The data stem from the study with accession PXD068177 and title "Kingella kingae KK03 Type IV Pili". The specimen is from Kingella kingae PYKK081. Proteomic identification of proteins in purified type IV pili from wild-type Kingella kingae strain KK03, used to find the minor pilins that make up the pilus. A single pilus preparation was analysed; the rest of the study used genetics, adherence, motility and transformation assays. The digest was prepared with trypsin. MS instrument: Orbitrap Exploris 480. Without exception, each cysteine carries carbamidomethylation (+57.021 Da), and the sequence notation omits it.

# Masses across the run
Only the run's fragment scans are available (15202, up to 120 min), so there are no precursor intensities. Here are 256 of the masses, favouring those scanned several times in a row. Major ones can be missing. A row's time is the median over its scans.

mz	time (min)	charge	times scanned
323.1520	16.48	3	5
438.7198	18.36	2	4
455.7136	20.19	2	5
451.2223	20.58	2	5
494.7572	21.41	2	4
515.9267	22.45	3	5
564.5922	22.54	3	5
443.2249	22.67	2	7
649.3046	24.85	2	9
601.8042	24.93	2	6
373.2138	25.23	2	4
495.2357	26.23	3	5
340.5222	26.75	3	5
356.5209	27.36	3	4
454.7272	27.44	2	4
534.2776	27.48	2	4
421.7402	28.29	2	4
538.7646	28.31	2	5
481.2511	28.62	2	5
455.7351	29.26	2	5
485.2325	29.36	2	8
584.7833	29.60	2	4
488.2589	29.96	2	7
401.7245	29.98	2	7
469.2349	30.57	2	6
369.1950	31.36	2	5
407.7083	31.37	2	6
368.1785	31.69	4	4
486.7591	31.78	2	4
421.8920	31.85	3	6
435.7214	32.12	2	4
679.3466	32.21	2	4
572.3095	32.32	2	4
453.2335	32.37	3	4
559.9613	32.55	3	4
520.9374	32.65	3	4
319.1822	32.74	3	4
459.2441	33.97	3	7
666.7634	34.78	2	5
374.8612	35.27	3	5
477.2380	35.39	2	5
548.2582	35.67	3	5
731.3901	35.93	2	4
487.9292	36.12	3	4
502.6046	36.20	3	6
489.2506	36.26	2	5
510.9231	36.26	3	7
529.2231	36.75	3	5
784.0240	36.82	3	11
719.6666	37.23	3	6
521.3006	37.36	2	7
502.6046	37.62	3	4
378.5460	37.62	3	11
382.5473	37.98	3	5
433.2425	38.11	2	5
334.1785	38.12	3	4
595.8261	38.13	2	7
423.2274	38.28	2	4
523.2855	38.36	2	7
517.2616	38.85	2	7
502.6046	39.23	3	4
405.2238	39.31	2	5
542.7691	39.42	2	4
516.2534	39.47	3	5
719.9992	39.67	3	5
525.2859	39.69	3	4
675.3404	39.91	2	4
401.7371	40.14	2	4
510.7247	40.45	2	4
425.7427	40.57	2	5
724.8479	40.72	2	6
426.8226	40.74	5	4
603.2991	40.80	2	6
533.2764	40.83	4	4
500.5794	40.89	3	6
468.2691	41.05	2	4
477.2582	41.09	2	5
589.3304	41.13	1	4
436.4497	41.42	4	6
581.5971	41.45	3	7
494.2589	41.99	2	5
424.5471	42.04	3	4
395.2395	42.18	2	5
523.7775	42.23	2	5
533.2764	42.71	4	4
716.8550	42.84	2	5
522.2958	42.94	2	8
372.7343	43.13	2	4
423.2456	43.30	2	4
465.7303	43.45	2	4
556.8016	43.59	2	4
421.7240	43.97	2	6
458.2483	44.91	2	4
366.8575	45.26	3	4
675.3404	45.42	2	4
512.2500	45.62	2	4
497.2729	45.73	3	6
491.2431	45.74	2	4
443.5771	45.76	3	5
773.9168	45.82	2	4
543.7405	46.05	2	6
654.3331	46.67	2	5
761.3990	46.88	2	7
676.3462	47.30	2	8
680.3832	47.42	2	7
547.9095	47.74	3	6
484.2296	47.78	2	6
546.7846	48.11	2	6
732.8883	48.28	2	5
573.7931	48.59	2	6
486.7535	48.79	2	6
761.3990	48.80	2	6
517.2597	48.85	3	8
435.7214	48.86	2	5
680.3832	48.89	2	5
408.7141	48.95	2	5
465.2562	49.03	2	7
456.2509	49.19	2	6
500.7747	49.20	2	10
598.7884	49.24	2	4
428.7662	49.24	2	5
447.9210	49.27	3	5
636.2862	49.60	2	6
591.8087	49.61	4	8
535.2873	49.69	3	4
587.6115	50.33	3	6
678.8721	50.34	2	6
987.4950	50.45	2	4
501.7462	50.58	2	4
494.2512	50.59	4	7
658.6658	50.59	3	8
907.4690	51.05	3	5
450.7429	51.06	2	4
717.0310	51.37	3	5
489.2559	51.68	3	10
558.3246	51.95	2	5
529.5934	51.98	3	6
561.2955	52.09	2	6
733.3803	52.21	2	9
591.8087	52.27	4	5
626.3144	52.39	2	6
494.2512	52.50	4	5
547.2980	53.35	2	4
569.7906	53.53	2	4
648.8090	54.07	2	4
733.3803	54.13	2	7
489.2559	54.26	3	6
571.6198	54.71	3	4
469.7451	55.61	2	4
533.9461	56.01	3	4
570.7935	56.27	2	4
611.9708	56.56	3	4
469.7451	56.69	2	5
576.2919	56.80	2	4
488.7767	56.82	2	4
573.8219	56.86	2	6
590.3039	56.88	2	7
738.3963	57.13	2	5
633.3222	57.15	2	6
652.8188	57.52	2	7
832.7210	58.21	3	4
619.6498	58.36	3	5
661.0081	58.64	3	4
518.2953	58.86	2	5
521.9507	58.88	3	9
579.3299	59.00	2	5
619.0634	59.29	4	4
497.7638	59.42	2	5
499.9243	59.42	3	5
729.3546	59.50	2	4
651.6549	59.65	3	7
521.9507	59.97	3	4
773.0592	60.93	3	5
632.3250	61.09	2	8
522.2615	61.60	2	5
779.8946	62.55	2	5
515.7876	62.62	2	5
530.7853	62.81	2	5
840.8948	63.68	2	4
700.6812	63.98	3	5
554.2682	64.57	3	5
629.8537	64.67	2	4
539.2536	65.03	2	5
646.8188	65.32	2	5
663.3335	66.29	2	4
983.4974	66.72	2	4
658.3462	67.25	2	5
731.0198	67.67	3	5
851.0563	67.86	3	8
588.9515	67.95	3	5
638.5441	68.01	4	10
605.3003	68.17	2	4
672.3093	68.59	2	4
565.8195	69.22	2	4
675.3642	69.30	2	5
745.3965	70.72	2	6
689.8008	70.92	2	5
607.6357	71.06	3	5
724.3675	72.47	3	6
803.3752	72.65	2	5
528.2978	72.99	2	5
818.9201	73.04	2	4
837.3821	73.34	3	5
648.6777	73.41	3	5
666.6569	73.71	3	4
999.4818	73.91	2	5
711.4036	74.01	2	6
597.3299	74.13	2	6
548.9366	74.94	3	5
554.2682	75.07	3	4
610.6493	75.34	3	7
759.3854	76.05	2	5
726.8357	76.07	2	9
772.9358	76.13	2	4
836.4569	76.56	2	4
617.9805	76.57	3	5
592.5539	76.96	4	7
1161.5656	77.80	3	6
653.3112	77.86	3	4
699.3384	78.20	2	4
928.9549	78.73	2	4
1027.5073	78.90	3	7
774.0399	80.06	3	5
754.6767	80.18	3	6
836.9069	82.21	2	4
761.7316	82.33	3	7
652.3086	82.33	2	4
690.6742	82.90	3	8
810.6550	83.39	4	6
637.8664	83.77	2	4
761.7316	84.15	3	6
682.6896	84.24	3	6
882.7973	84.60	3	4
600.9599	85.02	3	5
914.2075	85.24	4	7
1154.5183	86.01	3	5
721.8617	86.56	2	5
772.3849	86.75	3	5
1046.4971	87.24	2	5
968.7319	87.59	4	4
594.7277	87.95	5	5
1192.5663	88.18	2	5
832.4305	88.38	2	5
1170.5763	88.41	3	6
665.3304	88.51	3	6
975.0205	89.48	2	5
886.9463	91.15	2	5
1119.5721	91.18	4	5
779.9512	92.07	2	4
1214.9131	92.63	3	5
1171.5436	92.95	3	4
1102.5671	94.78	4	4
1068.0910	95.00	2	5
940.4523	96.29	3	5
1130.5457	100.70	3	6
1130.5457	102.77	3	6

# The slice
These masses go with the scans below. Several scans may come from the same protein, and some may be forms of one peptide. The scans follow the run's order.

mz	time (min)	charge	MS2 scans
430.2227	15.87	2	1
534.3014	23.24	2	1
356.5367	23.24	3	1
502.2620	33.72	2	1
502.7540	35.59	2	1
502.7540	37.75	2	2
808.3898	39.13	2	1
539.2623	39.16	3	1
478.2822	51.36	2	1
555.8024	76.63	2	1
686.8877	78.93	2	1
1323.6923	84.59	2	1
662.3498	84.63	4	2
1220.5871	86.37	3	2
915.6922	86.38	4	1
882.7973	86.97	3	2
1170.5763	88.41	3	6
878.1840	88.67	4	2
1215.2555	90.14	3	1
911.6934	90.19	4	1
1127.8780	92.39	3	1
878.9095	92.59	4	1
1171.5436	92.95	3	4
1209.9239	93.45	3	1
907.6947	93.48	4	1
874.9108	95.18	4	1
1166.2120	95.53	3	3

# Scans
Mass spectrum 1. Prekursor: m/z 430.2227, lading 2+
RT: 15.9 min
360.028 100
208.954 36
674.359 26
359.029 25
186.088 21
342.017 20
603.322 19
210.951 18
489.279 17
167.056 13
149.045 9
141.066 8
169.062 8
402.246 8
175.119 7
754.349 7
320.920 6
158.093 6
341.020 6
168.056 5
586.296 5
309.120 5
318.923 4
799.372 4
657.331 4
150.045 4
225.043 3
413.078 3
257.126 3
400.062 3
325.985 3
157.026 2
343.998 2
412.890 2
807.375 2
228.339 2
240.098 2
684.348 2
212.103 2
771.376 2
Interpretation: ANANSGAVR, probability 0.99
Peak assignments:
m/z 175.119: y1
m/z 402.246: y4
m/z 489.279: y5
m/z 603.322: y6
m/z 674.359: y7
m/z 186.088: b2
m/z 257.126: b3
m/z 586.296: y6-NH3
m/z 657.331: y7-NH3
m/z 771.376: y8-NH3
m/z 169.062: b2-NH3
m/z 240.098: b3-NH3
m/z 158.093: a2

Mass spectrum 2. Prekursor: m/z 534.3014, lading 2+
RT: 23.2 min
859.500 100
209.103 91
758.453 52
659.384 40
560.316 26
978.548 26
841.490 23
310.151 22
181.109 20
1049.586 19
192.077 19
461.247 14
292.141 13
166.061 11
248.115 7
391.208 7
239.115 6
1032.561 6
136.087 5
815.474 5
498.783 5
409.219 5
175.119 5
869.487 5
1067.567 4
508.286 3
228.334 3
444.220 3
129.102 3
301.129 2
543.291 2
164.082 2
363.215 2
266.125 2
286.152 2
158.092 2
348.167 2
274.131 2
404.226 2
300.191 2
Interpretation: AHTVVVGTAGR, probability 0.99
Peak assignments:
m/z 175.119: y1
m/z 404.226: y4
m/z 461.247: y5
m/z 560.316: y6
m/z 659.384: y7
m/z 758.453: y8
m/z 859.500: y9
m/z 498.783: y10²⁺
m/z 209.103: b2
m/z 310.151: b3
m/z 409.219: b4
m/z 508.286: b5
m/z 158.092: y1-NH3
m/z 286.152: y3-NH3
m/z 444.220: y5-NH3
m/z 543.291: y6-NH3
m/z 841.490: y9-H2O
m/z 978.548: y10-H2O
m/z 292.141: b3-H2O
m/z 391.208: b4-H2O
m/z 181.109: a2
m/z 239.115: int. HT
m/z 300.191: int. TVV

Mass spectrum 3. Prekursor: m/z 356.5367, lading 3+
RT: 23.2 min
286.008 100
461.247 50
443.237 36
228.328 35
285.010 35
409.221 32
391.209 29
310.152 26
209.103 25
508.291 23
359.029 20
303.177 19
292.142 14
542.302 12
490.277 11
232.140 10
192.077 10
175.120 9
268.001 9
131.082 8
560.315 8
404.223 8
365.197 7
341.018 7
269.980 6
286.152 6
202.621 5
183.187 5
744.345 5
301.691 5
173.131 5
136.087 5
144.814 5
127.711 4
The same neutral mass as scan 2, in a different charge state and at about the same time. Recurring here: scan 2's b2, b3, b4, b5, y1, y4, y5 and y6.
Interpretation: AHTVVVGTAGR, probability 0.99
Peak assignments:
m/z 175.120: y1
m/z 232.140: y2
m/z 303.177: y3
m/z 404.223: y4
m/z 461.247: y5
m/z 560.315: y6
m/z 209.103: b2
m/z 310.152: b3
m/z 409.221: b4
m/z 508.291: b5
m/z 286.152: y3-NH3
m/z 443.237: y5-H2O
m/z 542.302: y6-H2O
m/z 292.142: b3-H2O
m/z 391.209: b4-H2O
m/z 490.277: b5-H2O

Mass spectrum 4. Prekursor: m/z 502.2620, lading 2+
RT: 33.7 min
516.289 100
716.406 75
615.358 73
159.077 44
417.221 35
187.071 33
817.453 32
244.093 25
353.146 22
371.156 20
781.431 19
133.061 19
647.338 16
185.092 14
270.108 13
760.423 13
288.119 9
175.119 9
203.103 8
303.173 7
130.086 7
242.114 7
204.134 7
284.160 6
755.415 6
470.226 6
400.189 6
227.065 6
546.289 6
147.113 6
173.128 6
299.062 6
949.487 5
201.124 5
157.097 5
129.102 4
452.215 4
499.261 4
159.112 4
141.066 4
Interpretation: DATTVVNGAR, probability 0.99
Peak assignments:
m/z 175.119: y1
m/z 417.221: y4
m/z 516.289: y5
m/z 615.358: y6
m/z 716.406: y7
m/z 817.453: y8
m/z 187.071: b2
m/z 288.119: b3
m/z 499.261: y5-NH3
m/z 270.108: b3-H2O
m/z 371.156: b4-H2O
m/z 470.226: b5-H2O
m/z 159.077: a2
m/z 173.128: int. TV-CO
m/z 185.092: int. TT-H2O
m/z 201.124: int. TV
m/z 203.103: int. TT

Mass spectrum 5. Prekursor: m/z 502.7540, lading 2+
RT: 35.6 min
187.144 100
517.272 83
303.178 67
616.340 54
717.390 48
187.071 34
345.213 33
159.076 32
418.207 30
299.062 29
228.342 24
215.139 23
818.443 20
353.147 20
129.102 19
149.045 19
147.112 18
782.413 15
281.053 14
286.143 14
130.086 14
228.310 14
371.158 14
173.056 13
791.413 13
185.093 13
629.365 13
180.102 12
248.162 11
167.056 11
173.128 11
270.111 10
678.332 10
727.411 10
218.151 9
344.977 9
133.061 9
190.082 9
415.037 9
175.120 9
Interpretation: DATTVVDGAR, probability 0.99
Peak assignments:
m/z 175.120: y1
m/z 303.178: y3
m/z 418.207: y4
m/z 517.272: y5
m/z 616.340: y6
m/z 717.390: y7
m/z 818.443: y8
m/z 187.071: b2
m/z 270.111: b3-H2O
m/z 371.158: b4-H2O
m/z 159.076: a2
m/z 173.056: int. DG

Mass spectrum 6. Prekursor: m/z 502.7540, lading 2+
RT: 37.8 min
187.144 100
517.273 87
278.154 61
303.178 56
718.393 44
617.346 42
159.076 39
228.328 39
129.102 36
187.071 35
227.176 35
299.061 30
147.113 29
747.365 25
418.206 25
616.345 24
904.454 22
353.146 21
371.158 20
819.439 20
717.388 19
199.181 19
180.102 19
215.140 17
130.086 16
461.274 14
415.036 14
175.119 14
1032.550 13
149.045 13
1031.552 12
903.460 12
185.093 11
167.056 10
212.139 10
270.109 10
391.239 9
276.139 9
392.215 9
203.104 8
The same precursor as scan 5, but 2 min later. Recurring here: scan 5's b2, y1, y3, y4, y5, y6 and y7.
Interpretation: DATTVVDGAR, probability 0.99
Peak assignments:
m/z 175.119: y1
m/z 303.178: y3
m/z 418.206: y4
m/z 517.273: y5
m/z 616.345: y6
m/z 717.388: y7
m/z 187.071: b2
m/z 270.109: b3-H2O
m/z 371.158: b4-H2O
m/z 159.076: a2
Probable second peptide in the scan: TLIM(+15.99)KGVGNDAGSVK [z=3] - y1 147.113, b2 215.140, y5 461.274, y8 747.365, y10 903.460, y11 1031.552

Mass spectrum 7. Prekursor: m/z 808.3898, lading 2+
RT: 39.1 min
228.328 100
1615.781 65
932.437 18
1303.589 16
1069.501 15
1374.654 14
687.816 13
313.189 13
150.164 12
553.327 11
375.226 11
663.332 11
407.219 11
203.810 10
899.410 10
Interpretation: LQAAYHNANGWTNR, probability 0.90
Peak assignments:
m/z 932.437: y8
m/z 1069.501: y9
m/z 1303.589: y11
m/z 1374.654: y12
m/z 687.816: y12²⁺
m/z 313.189: b3
m/z 1615.781: p

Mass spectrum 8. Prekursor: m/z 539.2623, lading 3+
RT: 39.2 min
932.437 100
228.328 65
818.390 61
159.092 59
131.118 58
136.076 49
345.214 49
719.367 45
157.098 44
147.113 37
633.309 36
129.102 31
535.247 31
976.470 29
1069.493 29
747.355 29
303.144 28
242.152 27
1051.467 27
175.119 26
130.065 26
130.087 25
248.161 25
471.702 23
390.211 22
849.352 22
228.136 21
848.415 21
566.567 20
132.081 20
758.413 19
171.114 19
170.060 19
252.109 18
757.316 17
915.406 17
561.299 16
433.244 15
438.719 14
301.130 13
Interpretation: LQAAYHNANGWTNR, probability 0.99
Peak assignments:
m/z 175.119: y1
m/z 390.211: y3
m/z 633.309: y5
m/z 747.355: y6
m/z 818.390: y7
m/z 932.437: y8
m/z 1069.493: y9
m/z 535.247: y9²⁺
m/z 242.152: b2
m/z 915.406: y8-NH3
m/z 1051.467: y9-H2O
m/z 252.109: int. HN
m/z 301.130: int. YH
m/z 136.076: immonium Y
m/z 159.092: immonium W

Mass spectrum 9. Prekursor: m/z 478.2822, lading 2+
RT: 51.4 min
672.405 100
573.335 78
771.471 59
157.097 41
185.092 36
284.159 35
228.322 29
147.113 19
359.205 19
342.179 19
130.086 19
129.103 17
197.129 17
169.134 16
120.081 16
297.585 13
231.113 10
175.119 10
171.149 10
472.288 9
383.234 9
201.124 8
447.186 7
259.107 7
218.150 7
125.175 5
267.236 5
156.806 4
Interpretation: SPVVTIPSR, probability 0.99
Peak assignments:
m/z 175.119: y1
m/z 359.205: y3
m/z 472.288: y4
m/z 573.335: y5
m/z 672.405: y6
m/z 771.471: y7
m/z 185.092: b2
m/z 284.159: b3
m/z 383.234: b4
m/z 342.179: y3-NH3
m/z 157.097: a2
m/z 169.134: int. PV-CO
m/z 197.129: int. PV
m/z 201.124: int. VT

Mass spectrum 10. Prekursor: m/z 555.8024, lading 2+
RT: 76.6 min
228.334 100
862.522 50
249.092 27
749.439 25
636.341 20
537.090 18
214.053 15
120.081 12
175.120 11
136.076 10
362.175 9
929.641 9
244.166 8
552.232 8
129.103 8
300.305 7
Interpretation: TM(+15.99)LLQSVFR, probability 0.99
Peak assignments:
m/z 175.120: y1
m/z 636.341: y5
m/z 749.439: y6
m/z 862.522: y7
m/z 249.092: b2
m/z 362.175: b3
m/z 120.081: immonium F

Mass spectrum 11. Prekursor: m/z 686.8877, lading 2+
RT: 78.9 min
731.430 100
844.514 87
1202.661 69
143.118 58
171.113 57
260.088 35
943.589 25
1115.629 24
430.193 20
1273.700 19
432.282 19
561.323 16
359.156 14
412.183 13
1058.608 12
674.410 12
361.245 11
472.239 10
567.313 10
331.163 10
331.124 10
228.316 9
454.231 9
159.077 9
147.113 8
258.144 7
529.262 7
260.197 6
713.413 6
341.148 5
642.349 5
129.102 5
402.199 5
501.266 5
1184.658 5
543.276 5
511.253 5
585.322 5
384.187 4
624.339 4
Interpretation: VASGDVLGLEATLK, probability 0.99
Peak assignments:
m/z 147.113: y1
m/z 260.197: y2
m/z 361.245: y3
m/z 432.282: y4
m/z 561.323: y5
m/z 674.410: y6
m/z 731.430: y7
m/z 844.514: y8
m/z 943.589: y9
m/z 1058.608: y10
m/z 1115.629: y11
m/z 1202.661: y12
m/z 1273.700: y13
m/z 171.113: b2
m/z 258.144: b3
m/z 430.193: b5
m/z 529.262: b6
m/z 642.349: b7
m/z 129.102: y1-H2O
m/z 713.413: y7-H2O
m/z 1184.658: y12-H2O
m/z 412.183: b5-H2O
m/z 511.253: b6-H2O
m/z 624.339: b7-H2O
m/z 143.118: a2
m/z 402.199: a5
m/z 501.266: a6
m/z 159.077: int. AS
m/z 260.088: int. SGD
m/z 331.124: int. ASGD
m/z 359.156: int. SGDV

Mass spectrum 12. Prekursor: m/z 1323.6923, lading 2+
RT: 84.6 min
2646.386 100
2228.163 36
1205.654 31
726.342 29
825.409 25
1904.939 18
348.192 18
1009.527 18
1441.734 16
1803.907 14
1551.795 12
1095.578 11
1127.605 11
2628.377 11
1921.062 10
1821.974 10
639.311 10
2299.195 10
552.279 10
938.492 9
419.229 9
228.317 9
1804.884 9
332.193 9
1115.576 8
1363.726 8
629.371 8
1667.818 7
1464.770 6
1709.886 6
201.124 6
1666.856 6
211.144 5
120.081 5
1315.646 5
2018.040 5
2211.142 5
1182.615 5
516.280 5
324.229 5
Interpretation: SLFAPIITHDSTGTPVAIVSSGYNAK, probability 0.99
Peak assignments:
m/z 332.193: y3
m/z 552.279: y5
m/z 639.311: y6
m/z 726.342: y7
m/z 825.409: y8
m/z 938.492: y9
m/z 1009.527: y10
m/z 1205.654: y12
m/z 1363.726: y14
m/z 1464.770: y15
m/z 1551.795: y16
m/z 1803.907: y18
m/z 1904.939: y19
m/z 2018.040: y20
m/z 2228.163: y22
m/z 2299.195: y23
m/z 201.124: b2
m/z 348.192: b3
m/z 419.229: b4
m/z 516.280: b5
m/z 629.371: b6
m/z 1095.578: b10
m/z 1182.615: b11
m/z 1441.734: b14
m/z 1821.974: b18
m/z 1921.062: b19
m/z 2211.142: y22-NH3
m/z 2646.386: p
m/z 211.144: int. PI
m/z 324.229: int. PII
m/z 120.081: immonium F

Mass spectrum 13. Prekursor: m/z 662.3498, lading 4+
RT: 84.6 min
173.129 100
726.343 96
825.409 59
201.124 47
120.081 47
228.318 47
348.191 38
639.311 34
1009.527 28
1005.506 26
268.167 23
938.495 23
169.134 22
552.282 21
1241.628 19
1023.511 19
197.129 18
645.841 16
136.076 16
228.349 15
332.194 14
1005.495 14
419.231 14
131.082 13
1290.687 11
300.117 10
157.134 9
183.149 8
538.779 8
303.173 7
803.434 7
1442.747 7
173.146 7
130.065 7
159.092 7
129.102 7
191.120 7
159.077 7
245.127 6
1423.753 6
The same neutral mass as scan 12, in a different charge state and at about the same time. The peaks in common include scan 12's b4, y3, y5, y6, y7, y8, y9 and y10.
Interpretation: SLFAPIITHDSTGTPVAIVSSGYNAK, probability 0.90
Peak assignments:
m/z 332.194: y3
m/z 552.282: y5
m/z 639.311: y6
m/z 726.343: y7
m/z 825.409: y8
m/z 938.495: y9
m/z 1009.527: y10
m/z 201.124: b2
m/z 348.191: b3
m/z 419.231: b4
m/z 129.102: y1-H2O
m/z 1241.628: b25-H2O²⁺
m/z 173.129: a2
m/z 131.082: int. TG-CO
m/z 159.077: int. TG
m/z 169.134: int. PV-CO
m/z 197.129: int. PV
m/z 268.167: int. PVA
m/z 120.081: immonium F
m/z 136.076: immonium Y

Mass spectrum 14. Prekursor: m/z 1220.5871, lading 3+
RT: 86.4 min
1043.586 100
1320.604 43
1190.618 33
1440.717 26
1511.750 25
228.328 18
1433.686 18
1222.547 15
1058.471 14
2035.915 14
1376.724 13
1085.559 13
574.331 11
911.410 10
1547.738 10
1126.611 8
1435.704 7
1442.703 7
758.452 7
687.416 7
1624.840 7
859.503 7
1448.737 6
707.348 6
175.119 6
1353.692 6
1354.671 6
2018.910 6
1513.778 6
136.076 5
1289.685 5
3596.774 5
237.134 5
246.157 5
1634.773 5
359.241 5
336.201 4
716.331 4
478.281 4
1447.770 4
Interpretation: HVVAANDGM(+15.99)FYVLNSSGQEIASYM(+15.99)PSTALSQLAR, probability 0.99
Peak assignments:
m/z 175.119: y1
m/z 246.157: y2
m/z 359.241: y3
m/z 574.331: y5
m/z 687.416: y6
m/z 758.452: y7
m/z 859.503: y8
m/z 1043.586: y10
m/z 1190.618: y11
m/z 1353.692: y12
m/z 1440.717: y13
m/z 1511.750: y14
m/z 1624.840: y15
m/z 237.134: b2
m/z 336.201: b3
m/z 478.281: b5
m/z 707.348: b7
m/z 911.410: b9
m/z 1058.471: b10
m/z 1320.604: b12
m/z 1433.686: b13
m/z 1547.738: b14
m/z 1634.773: b15
m/z 2035.915: b19
m/z 1289.685: y12-CH4SO
m/z 1376.724: y13-CH4SO
m/z 2018.910: b19-NH3
m/z 136.076: immonium Y

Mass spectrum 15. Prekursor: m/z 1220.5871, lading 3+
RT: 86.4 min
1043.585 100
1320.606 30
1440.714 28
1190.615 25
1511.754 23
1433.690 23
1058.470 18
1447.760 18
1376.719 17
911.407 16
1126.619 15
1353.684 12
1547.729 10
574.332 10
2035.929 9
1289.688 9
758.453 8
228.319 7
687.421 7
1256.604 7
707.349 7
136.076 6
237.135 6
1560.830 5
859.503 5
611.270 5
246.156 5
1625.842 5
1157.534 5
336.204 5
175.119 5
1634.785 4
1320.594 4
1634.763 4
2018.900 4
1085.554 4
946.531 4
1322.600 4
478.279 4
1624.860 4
The same precursor as scan 14 and at about the same time. The peaks in common include scan 14's y6, y7, y8, y10, y11, y12, y13 and y14.
Interpretation: HVVAANDGM(+15.99)FYVLNSSGQEIASYM(+15.99)PSTALSQLAR, probability 0.99
Peak assignments:
m/z 175.119: y1
m/z 246.156: y2
m/z 574.332: y5
m/z 687.421: y6
m/z 758.453: y7
m/z 859.503: y8
m/z 946.531: y9
m/z 1043.585: y10
m/z 1190.615: y11
m/z 1353.684: y12
m/z 1440.714: y13
m/z 1511.754: y14
m/z 237.135: b2
m/z 336.204: b3
m/z 478.279: b5
m/z 707.349: b7
m/z 911.407: b9
m/z 1058.470: b10
m/z 611.270: b11²⁺
m/z 1320.606: b12
m/z 1433.690: b13
m/z 1547.729: b14
m/z 1634.763: b15
m/z 2035.929: b19
m/z 1126.619: y11-CH4SO
m/z 1289.688: y12-CH4SO
m/z 1376.719: y13-CH4SO
m/z 1447.760: y14-CH4SO
m/z 1560.830: y15-CH4SO
m/z 1157.534: b11-CH4SO
m/z 1256.604: b12-CH4SO
m/z 2018.900: b19-NH3
m/z 136.076: immonium Y

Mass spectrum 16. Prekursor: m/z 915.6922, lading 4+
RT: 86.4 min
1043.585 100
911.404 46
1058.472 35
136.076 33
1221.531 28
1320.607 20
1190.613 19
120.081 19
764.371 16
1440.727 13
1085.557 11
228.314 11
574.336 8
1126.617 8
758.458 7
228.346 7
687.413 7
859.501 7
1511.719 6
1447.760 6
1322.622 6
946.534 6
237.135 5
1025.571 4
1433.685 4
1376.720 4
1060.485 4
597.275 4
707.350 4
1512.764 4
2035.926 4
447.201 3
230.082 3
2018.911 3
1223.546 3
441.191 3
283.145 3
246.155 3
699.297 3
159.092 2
The same neutral mass as scan 14, in a different charge state and at about the same time. Shared peaks include that scan's y2, y5, y6, y7, y8, y10, y11 and y13.
Interpretation: HVVAANDGM(+15.99)FYVLNSSGQEIASYM(+15.99)PSTALSQLAR, probability 0.99
Peak assignments:
m/z 246.155: y2
m/z 574.336: y5
m/z 687.413: y6
m/z 758.458: y7
m/z 859.501: y8
m/z 946.534: y9
m/z 1043.585: y10
m/z 1190.613: y11
m/z 1440.727: y13
m/z 237.135: b2
m/z 707.350: b7
m/z 764.371: b8
m/z 911.404: b9
m/z 1058.472: b10
m/z 1221.531: b11
m/z 1320.607: b12
m/z 1433.685: b13
m/z 2035.926: b19
m/z 1025.571: y10-H2O
m/z 1126.617: y11-CH4SO
m/z 1376.720: y13-CH4SO
m/z 1447.760: y14-CH4SO
m/z 447.201: b9-H2O²⁺
m/z 2018.911: b19-NH3
m/z 120.081: immonium F
m/z 136.076: immonium Y

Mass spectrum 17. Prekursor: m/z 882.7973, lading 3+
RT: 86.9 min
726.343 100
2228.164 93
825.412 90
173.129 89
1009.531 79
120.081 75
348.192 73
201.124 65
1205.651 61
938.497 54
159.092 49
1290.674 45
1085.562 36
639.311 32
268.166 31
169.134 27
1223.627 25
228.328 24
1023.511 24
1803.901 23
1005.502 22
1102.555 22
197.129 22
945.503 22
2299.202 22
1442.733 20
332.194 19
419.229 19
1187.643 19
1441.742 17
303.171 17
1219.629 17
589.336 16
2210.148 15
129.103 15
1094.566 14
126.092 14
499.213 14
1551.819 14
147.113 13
Same neutral mass as scan 13, at another charge, but 2 min later. Shared peaks include that scan's b3, b4, y3, y6, y7, y8, y9 and y10.
Interpretation: SLFAPIITHDSTGTPVAIVSSGYNAK, probability 0.99
Peak assignments:
m/z 147.113: y1
m/z 332.194: y3
m/z 639.311: y6
m/z 726.343: y7
m/z 825.412: y8
m/z 938.497: y9
m/z 1009.531: y10
m/z 1205.651: y12
m/z 1551.819: y16
m/z 1803.901: y18
m/z 2228.164: y22
m/z 2299.202: y23
m/z 1223.627: y24²⁺
m/z 201.124: b2
m/z 348.192: b3
m/z 419.229: b4
m/z 1441.742: b14
m/z 129.103: y1-H2O
m/z 1187.643: y12-H2O
m/z 2210.148: y22-H2O
m/z 173.129: a2
m/z 169.134: int. PV-CO
m/z 197.129: int. PV
m/z 268.166: int. PVA
m/z 120.081: immonium F
m/z 1442.733: b14 M+1

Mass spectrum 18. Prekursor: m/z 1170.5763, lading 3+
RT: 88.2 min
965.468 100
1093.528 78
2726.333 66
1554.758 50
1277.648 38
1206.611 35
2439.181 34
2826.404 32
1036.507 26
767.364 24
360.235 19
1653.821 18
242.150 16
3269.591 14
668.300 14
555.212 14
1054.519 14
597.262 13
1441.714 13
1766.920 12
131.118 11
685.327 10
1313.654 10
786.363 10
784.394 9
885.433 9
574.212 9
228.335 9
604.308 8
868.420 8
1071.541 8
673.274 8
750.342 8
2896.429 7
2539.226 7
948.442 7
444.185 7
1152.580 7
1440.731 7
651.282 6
Interpretation: LQGSNNAVTSVVGGSDAADLVNYALGAPTYEDGRK, probability 0.99
Peak assignments:
m/z 360.235: y3
m/z 604.308: y5
m/z 767.364: y6
m/z 868.420: y7
m/z 965.468: y8
m/z 1036.507: y9
m/z 1093.528: y10
m/z 1206.611: y11
m/z 1277.648: y12
m/z 1554.758: y14
m/z 1653.821: y15
m/z 1766.920: y16
m/z 2439.181: y24
m/z 2726.333: y27
m/z 2896.429: y29
m/z 242.150: b2
m/z 685.327: b7
m/z 784.394: b8
m/z 1071.541: b11
m/z 750.342: y6-NH3
m/z 948.442: y8-NH3
m/z 597.262: b6-NH3
m/z 668.300: b7-NH3
m/z 1054.519: b11-NH3

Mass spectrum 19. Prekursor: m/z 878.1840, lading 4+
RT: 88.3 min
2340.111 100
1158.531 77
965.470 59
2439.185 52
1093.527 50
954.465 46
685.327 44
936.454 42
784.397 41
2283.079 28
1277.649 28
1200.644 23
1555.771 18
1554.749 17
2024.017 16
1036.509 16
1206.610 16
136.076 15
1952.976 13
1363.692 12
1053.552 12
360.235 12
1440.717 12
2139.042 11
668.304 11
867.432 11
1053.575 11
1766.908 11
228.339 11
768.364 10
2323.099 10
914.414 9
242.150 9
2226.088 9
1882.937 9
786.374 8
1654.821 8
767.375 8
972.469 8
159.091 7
Same neutral mass as scan 18, at another charge and at about the same time. Recurring here: scan 18's y8, y9, y10, y11, y12, y14, y16 and y24.
Interpretation: LQGSNNAVTSVVGGSDAADLVNYALGAPTYEDGRK, probability 0.99
Peak assignments:
m/z 360.235: y3
m/z 159.091: y4³⁺
m/z 767.375: y6
m/z 965.470: y8
m/z 1036.509: y9
m/z 1093.527: y10
m/z 1206.610: y11
m/z 1277.649: y12
m/z 1440.717: y13
m/z 1554.749: y14
m/z 1766.908: y16
m/z 1952.976: y18
m/z 2024.017: y19
m/z 2139.042: y20
m/z 2226.088: y21
m/z 2283.079: y22
m/z 2340.111: y23
m/z 2439.185: y24
m/z 242.150: b2
m/z 685.327: b7
m/z 784.397: b8
m/z 972.469: b10
m/z 2323.099: y23-NH3
m/z 668.304: b7-NH3
m/z 867.432: b9-H2O
m/z 954.465: b10-H2O
m/z 136.076: immonium Y

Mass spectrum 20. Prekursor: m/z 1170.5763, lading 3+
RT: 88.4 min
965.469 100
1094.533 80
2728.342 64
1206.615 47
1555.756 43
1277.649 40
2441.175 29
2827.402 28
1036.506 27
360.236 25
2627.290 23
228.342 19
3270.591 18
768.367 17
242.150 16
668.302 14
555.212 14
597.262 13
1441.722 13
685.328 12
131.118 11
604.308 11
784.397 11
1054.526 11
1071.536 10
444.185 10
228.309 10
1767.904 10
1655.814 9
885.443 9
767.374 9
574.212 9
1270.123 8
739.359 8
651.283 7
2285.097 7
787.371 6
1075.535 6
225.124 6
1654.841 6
Same precursor as scan 18 and at about the same time. Shared peaks include that scan's b11, y3, y5, y6, y8, y9, y11 and y12.
Interpretation: LQGSNNAVTSVVGGSDAADLVNYALGAPTYEDGRK, probability 0.90
Peak assignments:
m/z 360.236: y3
m/z 604.308: y5
m/z 767.374: y6
m/z 965.469: y8
m/z 1036.506: y9
m/z 1206.615: y11
m/z 1277.649: y12
m/z 242.150: b2
m/z 685.328: b7
m/z 784.397: b8
m/z 885.443: b9
m/z 1071.536: b11
m/z 225.124: b2-NH3
m/z 597.262: b6-NH3
m/z 668.302: b7-NH3
m/z 1054.526: b11-NH3

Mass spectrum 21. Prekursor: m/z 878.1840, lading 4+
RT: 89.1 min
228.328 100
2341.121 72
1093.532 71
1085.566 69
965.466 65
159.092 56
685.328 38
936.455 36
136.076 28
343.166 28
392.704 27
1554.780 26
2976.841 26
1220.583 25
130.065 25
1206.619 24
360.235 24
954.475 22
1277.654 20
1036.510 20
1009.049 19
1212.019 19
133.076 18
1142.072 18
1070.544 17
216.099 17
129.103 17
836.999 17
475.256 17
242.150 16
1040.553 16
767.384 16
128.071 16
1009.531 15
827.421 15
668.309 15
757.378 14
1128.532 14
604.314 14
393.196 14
Same precursor as scan 19. Shared peaks include scan 19's y3, y4³⁺, y8, y9, y10, y11, y12 and y14.
Interpretation: LQGSNNAVTSVVGGSDAADLVNYALGAPTYEDGRK, probability 0.90
Peak assignments:
m/z 360.235: y3
m/z 475.256: y4
m/z 159.092: y4³⁺
m/z 604.314: y5
m/z 965.466: y8
m/z 1036.510: y9
m/z 1093.532: y10
m/z 1206.619: y11
m/z 1277.654: y12
m/z 1554.780: y14
m/z 827.421: y15²⁺
m/z 242.150: b2
m/z 685.328: b7
m/z 129.103: y1-H2O
m/z 668.309: b7-NH3
m/z 954.475: b10-H2O
m/z 136.076: immonium Y

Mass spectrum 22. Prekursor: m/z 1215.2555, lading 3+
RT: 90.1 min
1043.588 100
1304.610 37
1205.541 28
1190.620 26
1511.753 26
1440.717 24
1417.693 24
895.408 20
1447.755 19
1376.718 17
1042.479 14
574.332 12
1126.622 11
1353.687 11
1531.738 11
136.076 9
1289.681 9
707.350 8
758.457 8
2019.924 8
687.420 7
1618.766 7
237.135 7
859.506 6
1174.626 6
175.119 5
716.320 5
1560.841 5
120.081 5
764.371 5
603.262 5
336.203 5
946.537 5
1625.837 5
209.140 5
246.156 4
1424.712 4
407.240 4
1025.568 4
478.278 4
Compared with scan 14, this peptide measures about 15.99 Da lighter. Shared peaks include scan 14's y6, y7, y8, y10, y11, y12, y13 and y14. Moved by the same mass: that scan's b9 to 895.408, b10 to 1042.479, b12 to 1304.610, b13 to 1417.693, b14 to 1531.738.
Interpretation: HVVAANDGMFYVLNSSGQEIASYM(+15.99)PSTALSQLAR, probability 0.99
Peak assignments:
m/z 175.119: y1
m/z 246.156: y2
m/z 574.332: y5
m/z 687.420: y6
m/z 758.457: y7
m/z 859.506: y8
m/z 946.537: y9
m/z 1043.588: y10
m/z 1190.620: y11
m/z 1353.687: y12
m/z 1440.717: y13
m/z 1511.753: y14
m/z 237.135: b2
m/z 336.203: b3
m/z 407.240: b4
m/z 478.278: b5
m/z 707.350: b7
m/z 764.371: b8
m/z 895.408: b9
m/z 1042.479: b10
m/z 1205.541: b11
m/z 1304.610: b12
m/z 1417.693: b13
m/z 1531.738: b14
m/z 1618.766: b15
m/z 2019.924: b19
m/z 1025.568: y10-H2O
m/z 1126.622: y11-CH4SO
m/z 1289.681: y12-CH4SO
m/z 1376.718: y13-CH4SO
m/z 1447.755: y14-CH4SO
m/z 1560.841: y15-CH4SO
m/z 209.140: a2
m/z 120.081: immonium F
m/z 136.076: immonium Y

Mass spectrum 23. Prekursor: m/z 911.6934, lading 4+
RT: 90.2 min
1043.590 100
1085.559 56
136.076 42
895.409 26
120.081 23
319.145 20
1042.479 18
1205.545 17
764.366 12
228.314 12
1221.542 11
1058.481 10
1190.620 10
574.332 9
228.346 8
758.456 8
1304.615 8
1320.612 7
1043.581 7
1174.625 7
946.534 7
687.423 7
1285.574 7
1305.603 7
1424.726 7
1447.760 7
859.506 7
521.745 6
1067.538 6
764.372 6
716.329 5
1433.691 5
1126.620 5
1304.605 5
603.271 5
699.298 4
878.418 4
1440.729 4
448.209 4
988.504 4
The same neutral mass as scan 22, at another charge and at about the same time. Recurring here: that scan's y5, y6, y7, y8, y9, y10, y11 and y13.
Interpretation: HVVAANDGMFYVLNSSGQEIASYM(+15.99)PSTALSQLAR, probability 0.90
Peak assignments:
m/z 574.332: y5
m/z 687.423: y6
m/z 758.456: y7
m/z 859.506: y8
m/z 946.534: y9
m/z 1043.581: y10
m/z 1190.620: y11
m/z 1440.729: y13
m/z 764.366: b8
m/z 895.409: b9
m/z 448.209: b9²⁺
m/z 1042.479: b10
m/z 521.745: b10²⁺
m/z 1205.545: b11
m/z 603.271: b11²⁺
m/z 1304.605: b12
m/z 1126.620: y11-CH4SO
m/z 1447.760: y14-CH4SO
m/z 1058.481: b20-NH3²⁺
m/z 120.081: immonium F
m/z 136.076: immonium Y
m/z 1305.603: b12 M+1

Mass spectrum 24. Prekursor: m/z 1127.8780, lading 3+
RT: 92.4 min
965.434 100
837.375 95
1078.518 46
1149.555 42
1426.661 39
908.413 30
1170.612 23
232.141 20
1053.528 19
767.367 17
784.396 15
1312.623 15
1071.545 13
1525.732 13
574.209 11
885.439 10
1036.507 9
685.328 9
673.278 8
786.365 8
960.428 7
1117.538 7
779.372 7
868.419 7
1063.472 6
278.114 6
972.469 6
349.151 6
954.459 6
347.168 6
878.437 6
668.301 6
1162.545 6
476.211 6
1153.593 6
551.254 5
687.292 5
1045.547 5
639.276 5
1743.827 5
Relative to scan 19, this peptide measures about 128.09 Da lighter. The peaks in common include that scan's b7, b8 and b10. Shifted by that mass: that scan's y3 to 232.141 (y2 here), y6 to 639.276 (y5 here), y8 to 837.375 (y7 here), y9 to 908.413 (y8 here), y10 to 965.434 (y9 here).
Interpretation: LQGSNNAVTSVVGGSDAADLVNYALGAPTYEDGR, probability 0.99
Peak assignments:
m/z 232.141: y2
m/z 347.168: y3
m/z 476.211: y4
m/z 639.276: y5
m/z 837.375: y7
m/z 908.413: y8
m/z 965.434: y9
m/z 1078.518: y10
m/z 1149.555: y11
m/z 1312.623: y12
m/z 1426.661: y13
m/z 1525.732: y14
m/z 685.328: b7
m/z 784.396: b8
m/z 885.439: b9
m/z 972.469: b10
m/z 1071.545: b11
m/z 1170.612: b12
m/z 1743.827: b19
m/z 668.301: b7-NH3
m/z 767.367: b8-NH3
m/z 868.419: b9-NH3
m/z 954.459: b10-H2O
m/z 1053.528: b11-H2O
m/z 1153.593: b12-NH3
m/z 278.114: int. NY
m/z 349.151: int. NYA

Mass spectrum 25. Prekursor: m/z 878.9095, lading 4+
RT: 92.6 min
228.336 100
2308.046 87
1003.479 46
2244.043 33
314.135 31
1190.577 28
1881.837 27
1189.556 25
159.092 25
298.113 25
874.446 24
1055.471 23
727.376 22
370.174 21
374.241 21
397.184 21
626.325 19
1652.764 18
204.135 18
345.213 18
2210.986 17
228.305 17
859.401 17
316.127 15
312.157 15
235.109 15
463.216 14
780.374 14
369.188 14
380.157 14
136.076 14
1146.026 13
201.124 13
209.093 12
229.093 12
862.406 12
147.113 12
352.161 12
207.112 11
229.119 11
Interpretation: GGNSVYALDLTNPTDLTESDM(+15.99)LWEFTHDGLGK, probability 0.90
Peak assignments:
m/z 147.113: y1
m/z 204.135: y2
m/z 374.241: y4
m/z 626.325: y6
m/z 727.376: y7
m/z 874.446: y8
m/z 1003.479: y9
m/z 1189.556: y10
m/z 1881.837: y16
m/z 1055.471: y18²⁺
m/z 2308.046: y20
m/z 229.093: b3
m/z 316.127: b4
m/z 2210.986: b21
m/z 2244.043: y20-CH4SO
m/z 1146.026: y20-NH3²⁺
m/z 298.113: b4-H2O
m/z 397.184: b5-H2O
m/z 859.401: b9-H2O
m/z 201.124: int. LD-CO
m/z 207.112: int. YA-CO
m/z 229.119: int. LD
m/z 235.109: int. YA
m/z 314.135: int. PTD
m/z 463.216: int. YALD
m/z 136.076: immonium Y
m/z 159.092: immonium W

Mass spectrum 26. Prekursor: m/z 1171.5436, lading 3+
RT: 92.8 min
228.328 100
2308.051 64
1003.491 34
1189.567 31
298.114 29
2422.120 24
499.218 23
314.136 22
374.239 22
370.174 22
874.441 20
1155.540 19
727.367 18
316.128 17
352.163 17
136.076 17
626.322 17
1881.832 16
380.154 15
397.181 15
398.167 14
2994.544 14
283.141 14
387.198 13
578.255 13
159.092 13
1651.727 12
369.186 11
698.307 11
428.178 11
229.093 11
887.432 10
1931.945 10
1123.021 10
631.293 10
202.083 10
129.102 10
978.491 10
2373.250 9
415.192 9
The same neutral mass as scan 25, at another charge and at about the same time. The peaks in common include that scan's y4, y6, y7, y8, y9, y10, y16 and y20.
Interpretation: GGNSVYALDLTNPTDLTESDM(+15.99)LWEFTHDGLGK, probability 0.90
Peak assignments:
m/z 374.239: y4
m/z 626.322: y6
m/z 727.367: y7
m/z 874.441: y8
m/z 1003.491: y9
m/z 1189.567: y10
m/z 1651.727: y14
m/z 1881.832: y16
m/z 2308.051: y20
m/z 2422.120: y21
m/z 229.093: b3
m/z 316.128: b4
m/z 415.192: b5
m/z 578.255: b6
m/z 129.102: y1-H2O
m/z 298.114: b4-H2O
m/z 397.181: b5-H2O
m/z 398.167: b5-NH3
m/z 631.293: b7-H2O
m/z 387.198: a5
m/z 202.083: int. NS
m/z 314.136: int. PTD
m/z 428.178: int. NPTD
m/z 136.076: immonium Y
m/z 159.092: immonium W

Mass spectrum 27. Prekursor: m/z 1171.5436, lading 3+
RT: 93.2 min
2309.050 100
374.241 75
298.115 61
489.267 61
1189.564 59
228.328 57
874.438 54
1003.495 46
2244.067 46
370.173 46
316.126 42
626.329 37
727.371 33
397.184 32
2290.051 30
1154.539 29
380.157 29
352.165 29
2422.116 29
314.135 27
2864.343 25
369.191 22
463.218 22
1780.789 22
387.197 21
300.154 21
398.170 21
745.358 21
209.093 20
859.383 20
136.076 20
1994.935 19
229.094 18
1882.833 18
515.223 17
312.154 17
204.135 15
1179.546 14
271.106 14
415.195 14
The same precursor as scan 26 and at about the same time. Recurring here: scan 26's b5, y4, y6, y7, y8, y9, y10 and y21.
Interpretation: GGNSVYALDLTNPTDLTESDM(+15.99)LWEFTHDGLGK, probability 0.99
Peak assignments:
m/z 204.135: y2
m/z 374.241: y4
m/z 489.267: y5
m/z 626.329: y6
m/z 727.371: y7
m/z 874.438: y8
m/z 1003.495: y9
m/z 1189.564: y10
m/z 1780.789: y15
m/z 1994.935: y17
m/z 1154.539: y20²⁺
m/z 2422.116: y21
m/z 2864.343: y25
m/z 229.094: b3
m/z 316.126: b4
m/z 415.195: b5
m/z 2290.051: y20-H2O
m/z 298.115: b4-H2O
m/z 397.184: b5-H2O
m/z 398.170: b5-NH3
m/z 745.358: b8-NH3
m/z 387.197: a5
m/z 300.154: int. ALD
m/z 314.135: int. PTD
m/z 463.218: int. YALD
m/z 515.223: int. EFTH
m/z 136.076: immonium Y

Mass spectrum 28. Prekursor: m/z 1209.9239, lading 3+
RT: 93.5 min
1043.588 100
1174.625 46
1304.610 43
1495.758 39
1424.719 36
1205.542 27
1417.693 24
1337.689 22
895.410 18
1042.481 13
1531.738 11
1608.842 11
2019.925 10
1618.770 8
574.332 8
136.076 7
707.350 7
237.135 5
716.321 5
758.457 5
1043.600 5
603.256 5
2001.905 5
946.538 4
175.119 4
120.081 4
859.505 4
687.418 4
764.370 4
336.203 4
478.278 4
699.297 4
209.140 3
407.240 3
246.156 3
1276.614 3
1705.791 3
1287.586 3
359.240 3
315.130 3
Compared with scan 23, the neutral mass is about 15.99 Da lighter. Recurring here: that scan's b11, b12, y5, y6, y7, y8, y9 and y10. Shifted by that mass: that scan's y11 to 1174.625, y13 to 1424.719.
Interpretation: HVVAANDGMFYVLNSSGQEIASYMPSTALSQLAR, probability 0.99
Peak assignments:
m/z 175.119: y1
m/z 246.156: y2
m/z 359.240: y3
m/z 574.332: y5
m/z 687.418: y6
m/z 758.457: y7
m/z 859.505: y8
m/z 946.538: y9
m/z 1043.588: y10
m/z 1174.625: y11
m/z 1337.689: y12
m/z 1424.719: y13
m/z 1495.758: y14
m/z 1608.842: y15
m/z 237.135: b2
m/z 336.203: b3
m/z 407.240: b4
m/z 478.278: b5
m/z 707.350: b7
m/z 764.370: b8
m/z 895.410: b9
m/z 1042.481: b10
m/z 1205.542: b11
m/z 1304.610: b12
m/z 1417.693: b13
m/z 1531.738: b14
m/z 1618.770: b15
m/z 1705.791: b16
m/z 2019.925: b19
m/z 1287.586: b12-NH3
m/z 2001.905: b19-H2O
m/z 209.140: a2
m/z 1276.614: a12
m/z 315.130: int. GQE
m/z 120.081: immonium F
m/z 136.076: immonium Y

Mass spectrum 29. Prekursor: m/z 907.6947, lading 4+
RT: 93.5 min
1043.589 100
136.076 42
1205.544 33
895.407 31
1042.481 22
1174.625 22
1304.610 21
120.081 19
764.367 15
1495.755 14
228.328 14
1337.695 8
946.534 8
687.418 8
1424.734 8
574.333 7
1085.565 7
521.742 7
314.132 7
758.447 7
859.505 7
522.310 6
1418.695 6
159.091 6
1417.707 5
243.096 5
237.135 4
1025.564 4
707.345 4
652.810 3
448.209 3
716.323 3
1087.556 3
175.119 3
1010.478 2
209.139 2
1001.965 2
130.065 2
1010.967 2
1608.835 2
Same neutral mass as scan 28, in a different charge state and at about the same time. Shared peaks include that scan's y8, y9, y10, y11, y12, y13, y14 and y15.
Interpretation: HVVAANDGMFYVLNSSGQEIASYMPSTALSQLAR, probability 0.99
Peak assignments:
m/z 175.119: y1
m/z 574.333: y5
m/z 687.418: y6
m/z 758.447: y7
m/z 859.505: y8
m/z 946.534: y9
m/z 1043.589: y10
m/z 1174.625: y11
m/z 1337.695: y12
m/z 1424.734: y13
m/z 1495.755: y14
m/z 1608.835: y15
m/z 237.135: b2
m/z 707.345: b7
m/z 764.367: b8
m/z 895.407: b9
m/z 448.209: b9²⁺
m/z 1042.481: b10
m/z 521.742: b10²⁺
m/z 1205.544: b11
m/z 1304.610: b12
m/z 652.810: b12²⁺
m/z 1417.707: b13
m/z 1010.478: b19²⁺
m/z 1025.564: y10-H2O
m/z 1001.965: b19-NH3²⁺
m/z 209.139: a2
m/z 120.081: immonium F
m/z 136.076: immonium Y

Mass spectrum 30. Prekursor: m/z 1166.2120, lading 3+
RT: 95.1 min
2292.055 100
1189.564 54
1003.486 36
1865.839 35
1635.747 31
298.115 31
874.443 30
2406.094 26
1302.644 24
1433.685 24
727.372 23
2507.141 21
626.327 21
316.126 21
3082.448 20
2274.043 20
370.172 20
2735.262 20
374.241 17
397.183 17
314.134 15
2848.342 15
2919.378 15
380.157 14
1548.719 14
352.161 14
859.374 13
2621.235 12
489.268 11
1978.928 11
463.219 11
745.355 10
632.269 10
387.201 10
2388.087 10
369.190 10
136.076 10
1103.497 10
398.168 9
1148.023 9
Against scan 25, the neutral mass is about 15.99 Da lighter. The peaks in common include that scan's b4, y4, y6, y7, y8, y9 and y10. Shifted by that mass: that scan's y16 to 1865.839, y20 to 2292.055.
Interpretation: GGNSVYALDLTNPTDLTESDMLWEFTHDGLGK, probability 0.99
Peak assignments:
m/z 374.241: y4
m/z 489.268: y5
m/z 626.327: y6
m/z 727.372: y7
m/z 874.443: y8
m/z 1003.486: y9
m/z 1189.564: y10
m/z 1433.685: y12
m/z 1548.719: y13
m/z 1635.747: y14
m/z 1865.839: y16
m/z 1978.928: y17
m/z 2292.055: y20
m/z 2406.094: y21
m/z 2507.141: y22
m/z 2735.262: y24
m/z 2848.342: y25
m/z 2919.378: y26
m/z 3082.448: y27
m/z 316.126: b4
m/z 1302.644: b13
m/z 2274.043: y20-H2O
m/z 2388.087: y21-H2O
m/z 298.115: b4-H2O
m/z 397.183: b5-H2O
m/z 398.168: b5-NH3
m/z 632.269: b7-NH3
m/z 745.355: b8-NH3
m/z 314.134: int. PTD
m/z 463.219: int. YALD
m/z 136.076: immonium Y

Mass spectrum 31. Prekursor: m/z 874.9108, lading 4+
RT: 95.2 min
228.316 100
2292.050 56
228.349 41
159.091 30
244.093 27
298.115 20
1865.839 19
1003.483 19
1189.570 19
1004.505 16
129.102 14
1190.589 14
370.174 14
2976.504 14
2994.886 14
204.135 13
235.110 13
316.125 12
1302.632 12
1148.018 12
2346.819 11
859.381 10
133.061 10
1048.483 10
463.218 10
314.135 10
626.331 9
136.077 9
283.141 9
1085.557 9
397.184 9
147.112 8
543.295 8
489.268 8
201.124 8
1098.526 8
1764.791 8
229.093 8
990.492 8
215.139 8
Same neutral mass as scan 30, at another charge and at about the same time. Shared peaks include scan 30's b4, b13, y5, y6, y9, y10, y16 and y20.
Interpretation: GGNSVYALDLTNPTDLTESDMLWEFTHDGLGK, probability 0.90
Peak assignments:
m/z 147.112: y1
m/z 204.135: y2
m/z 489.268: y5
m/z 626.331: y6
m/z 1003.483: y9
m/z 1189.570: y10
m/z 1764.791: y15
m/z 1865.839: y16
m/z 2292.050: y20
m/z 229.093: b3
m/z 316.125: b4
m/z 990.492: b10
m/z 1302.632: b13
m/z 129.102: y1-H2O
m/z 298.115: b4-H2O
m/z 397.184: b5-H2O
m/z 215.139: int. LT
m/z 235.110: int. YA
m/z 314.135: int. PTD
m/z 463.218: int. YALD
m/z 136.077: immonium Y
m/z 159.091: immonium W

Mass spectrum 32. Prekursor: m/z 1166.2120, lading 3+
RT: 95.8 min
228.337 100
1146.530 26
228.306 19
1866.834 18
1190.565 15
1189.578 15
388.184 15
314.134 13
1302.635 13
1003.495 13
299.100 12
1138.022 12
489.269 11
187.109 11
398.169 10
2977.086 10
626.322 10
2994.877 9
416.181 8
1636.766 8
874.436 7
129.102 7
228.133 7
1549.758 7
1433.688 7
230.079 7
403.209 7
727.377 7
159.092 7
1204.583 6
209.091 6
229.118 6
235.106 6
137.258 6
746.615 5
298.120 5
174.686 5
Same precursor as scan 30. Shared peaks include scan 30's b13, y5, y6, y7, y8, y9, y10 and y12.
Interpretation: GGNSVYALDLTNPTDLTESDMLWEFTHDGLGK, probability 0.90
Peak assignments:
m/z 489.269: y5
m/z 626.322: y6
m/z 727.377: y7
m/z 874.436: y8
m/z 1003.495: y9
m/z 1189.578: y10
m/z 1433.688: y12
m/z 1146.530: y20²⁺
m/z 1302.635: b13
m/z 129.102: y1-H2O
m/z 187.109: y2-NH3
m/z 1138.022: y20-NH3²⁺
m/z 298.120: b4-H2O
m/z 299.100: b4-NH3
m/z 398.169: b5-NH3
m/z 228.133: int. GLG
m/z 314.134: int. PTD
m/z 159.092: immonium W

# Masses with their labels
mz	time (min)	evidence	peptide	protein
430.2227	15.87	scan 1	ANANSGAVR	pilC2
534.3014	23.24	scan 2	AHTVVVGTAGR	pilC2
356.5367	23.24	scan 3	AHTVVVGTAGR	pilC2
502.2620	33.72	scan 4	DATTVVNGAR	pilC2
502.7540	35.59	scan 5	DATTVVDGAR	pilC2 (or a close relative)
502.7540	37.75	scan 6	DATTVVDGAR	pilC2 (or a close relative)
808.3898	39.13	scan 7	LQAAYHNANGWTNR	pilC2
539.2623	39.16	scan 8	LQAAYHNANGWTNR	pilC2
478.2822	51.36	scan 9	SPVVTIPSR	pilC2
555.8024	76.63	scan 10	TM(+15.99)LLQSVFR	pilC2
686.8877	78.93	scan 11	VASGDVLGLEATLK	pilC2
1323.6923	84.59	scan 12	SLFAPIITHDSTGTPVAIVSSGYNAK	pilC2
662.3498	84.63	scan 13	SLFAPIITHDSTGTPVAIVSSGYNAK	pilC2
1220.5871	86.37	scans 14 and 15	HVVAANDGM(+15.99)FYVLNSSGQEIASYM(+15.99)PSTALSQLAR	pilC2
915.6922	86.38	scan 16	HVVAANDGM(+15.99)FYVLNSSGQEIASYM(+15.99)PSTALSQLAR	pilC2
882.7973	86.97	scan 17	SLFAPIITHDSTGTPVAIVSSGYNAK	pilC2
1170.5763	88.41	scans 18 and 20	LQGSNNAVTSVVGGSDAADLVNYALGAPTYEDGRK	pilC2
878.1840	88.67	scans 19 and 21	LQGSNNAVTSVVGGSDAADLVNYALGAPTYEDGRK	pilC2
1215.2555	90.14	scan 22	HVVAANDGMFYVLNSSGQEIASYM(+15.99)PSTALSQLAR	pilC2
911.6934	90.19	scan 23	HVVAANDGMFYVLNSSGQEIASYM(+15.99)PSTALSQLAR	pilC2
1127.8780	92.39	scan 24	LQGSNNAVTSVVGGSDAADLVNYALGAPTYEDGR	pilC2
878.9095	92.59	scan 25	GGNSVYALDLTNPTDLTESDM(+15.99)LWEFTHDGLGK	pilC2
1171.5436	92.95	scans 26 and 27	GGNSVYALDLTNPTDLTESDM(+15.99)LWEFTHDGLGK	pilC2
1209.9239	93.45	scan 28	HVVAANDGMFYVLNSSGQEIASYMPSTALSQLAR	pilC2
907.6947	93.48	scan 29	HVVAANDGMFYVLNSSGQEIASYMPSTALSQLAR	pilC2
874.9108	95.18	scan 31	GGNSVYALDLTNPTDLTESDMLWEFTHDGLGK	pilC2
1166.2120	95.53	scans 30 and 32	GGNSVYALDLTNPTDLTESDMLWEFTHDGLGK	pilC2

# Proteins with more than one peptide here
- Scans 1, 2, 3, 4, 5, 6, 7, 8, 9, 10, 11, 12, 13, 14, 15, 16, 17, 18, 19, 20, 21, 22, 23, 24, 25, 26, 27, 28, 29, 30, 31 and 32: 13 peptides of PilC2 (pilC2, B6SE68). These scans cover residues 867-885, 888-901, 917-930, 936-979, 994-1002, 1028-1061 and 1095-1163 of its 1502 residues. 1 of the peptides could also come from a close relative.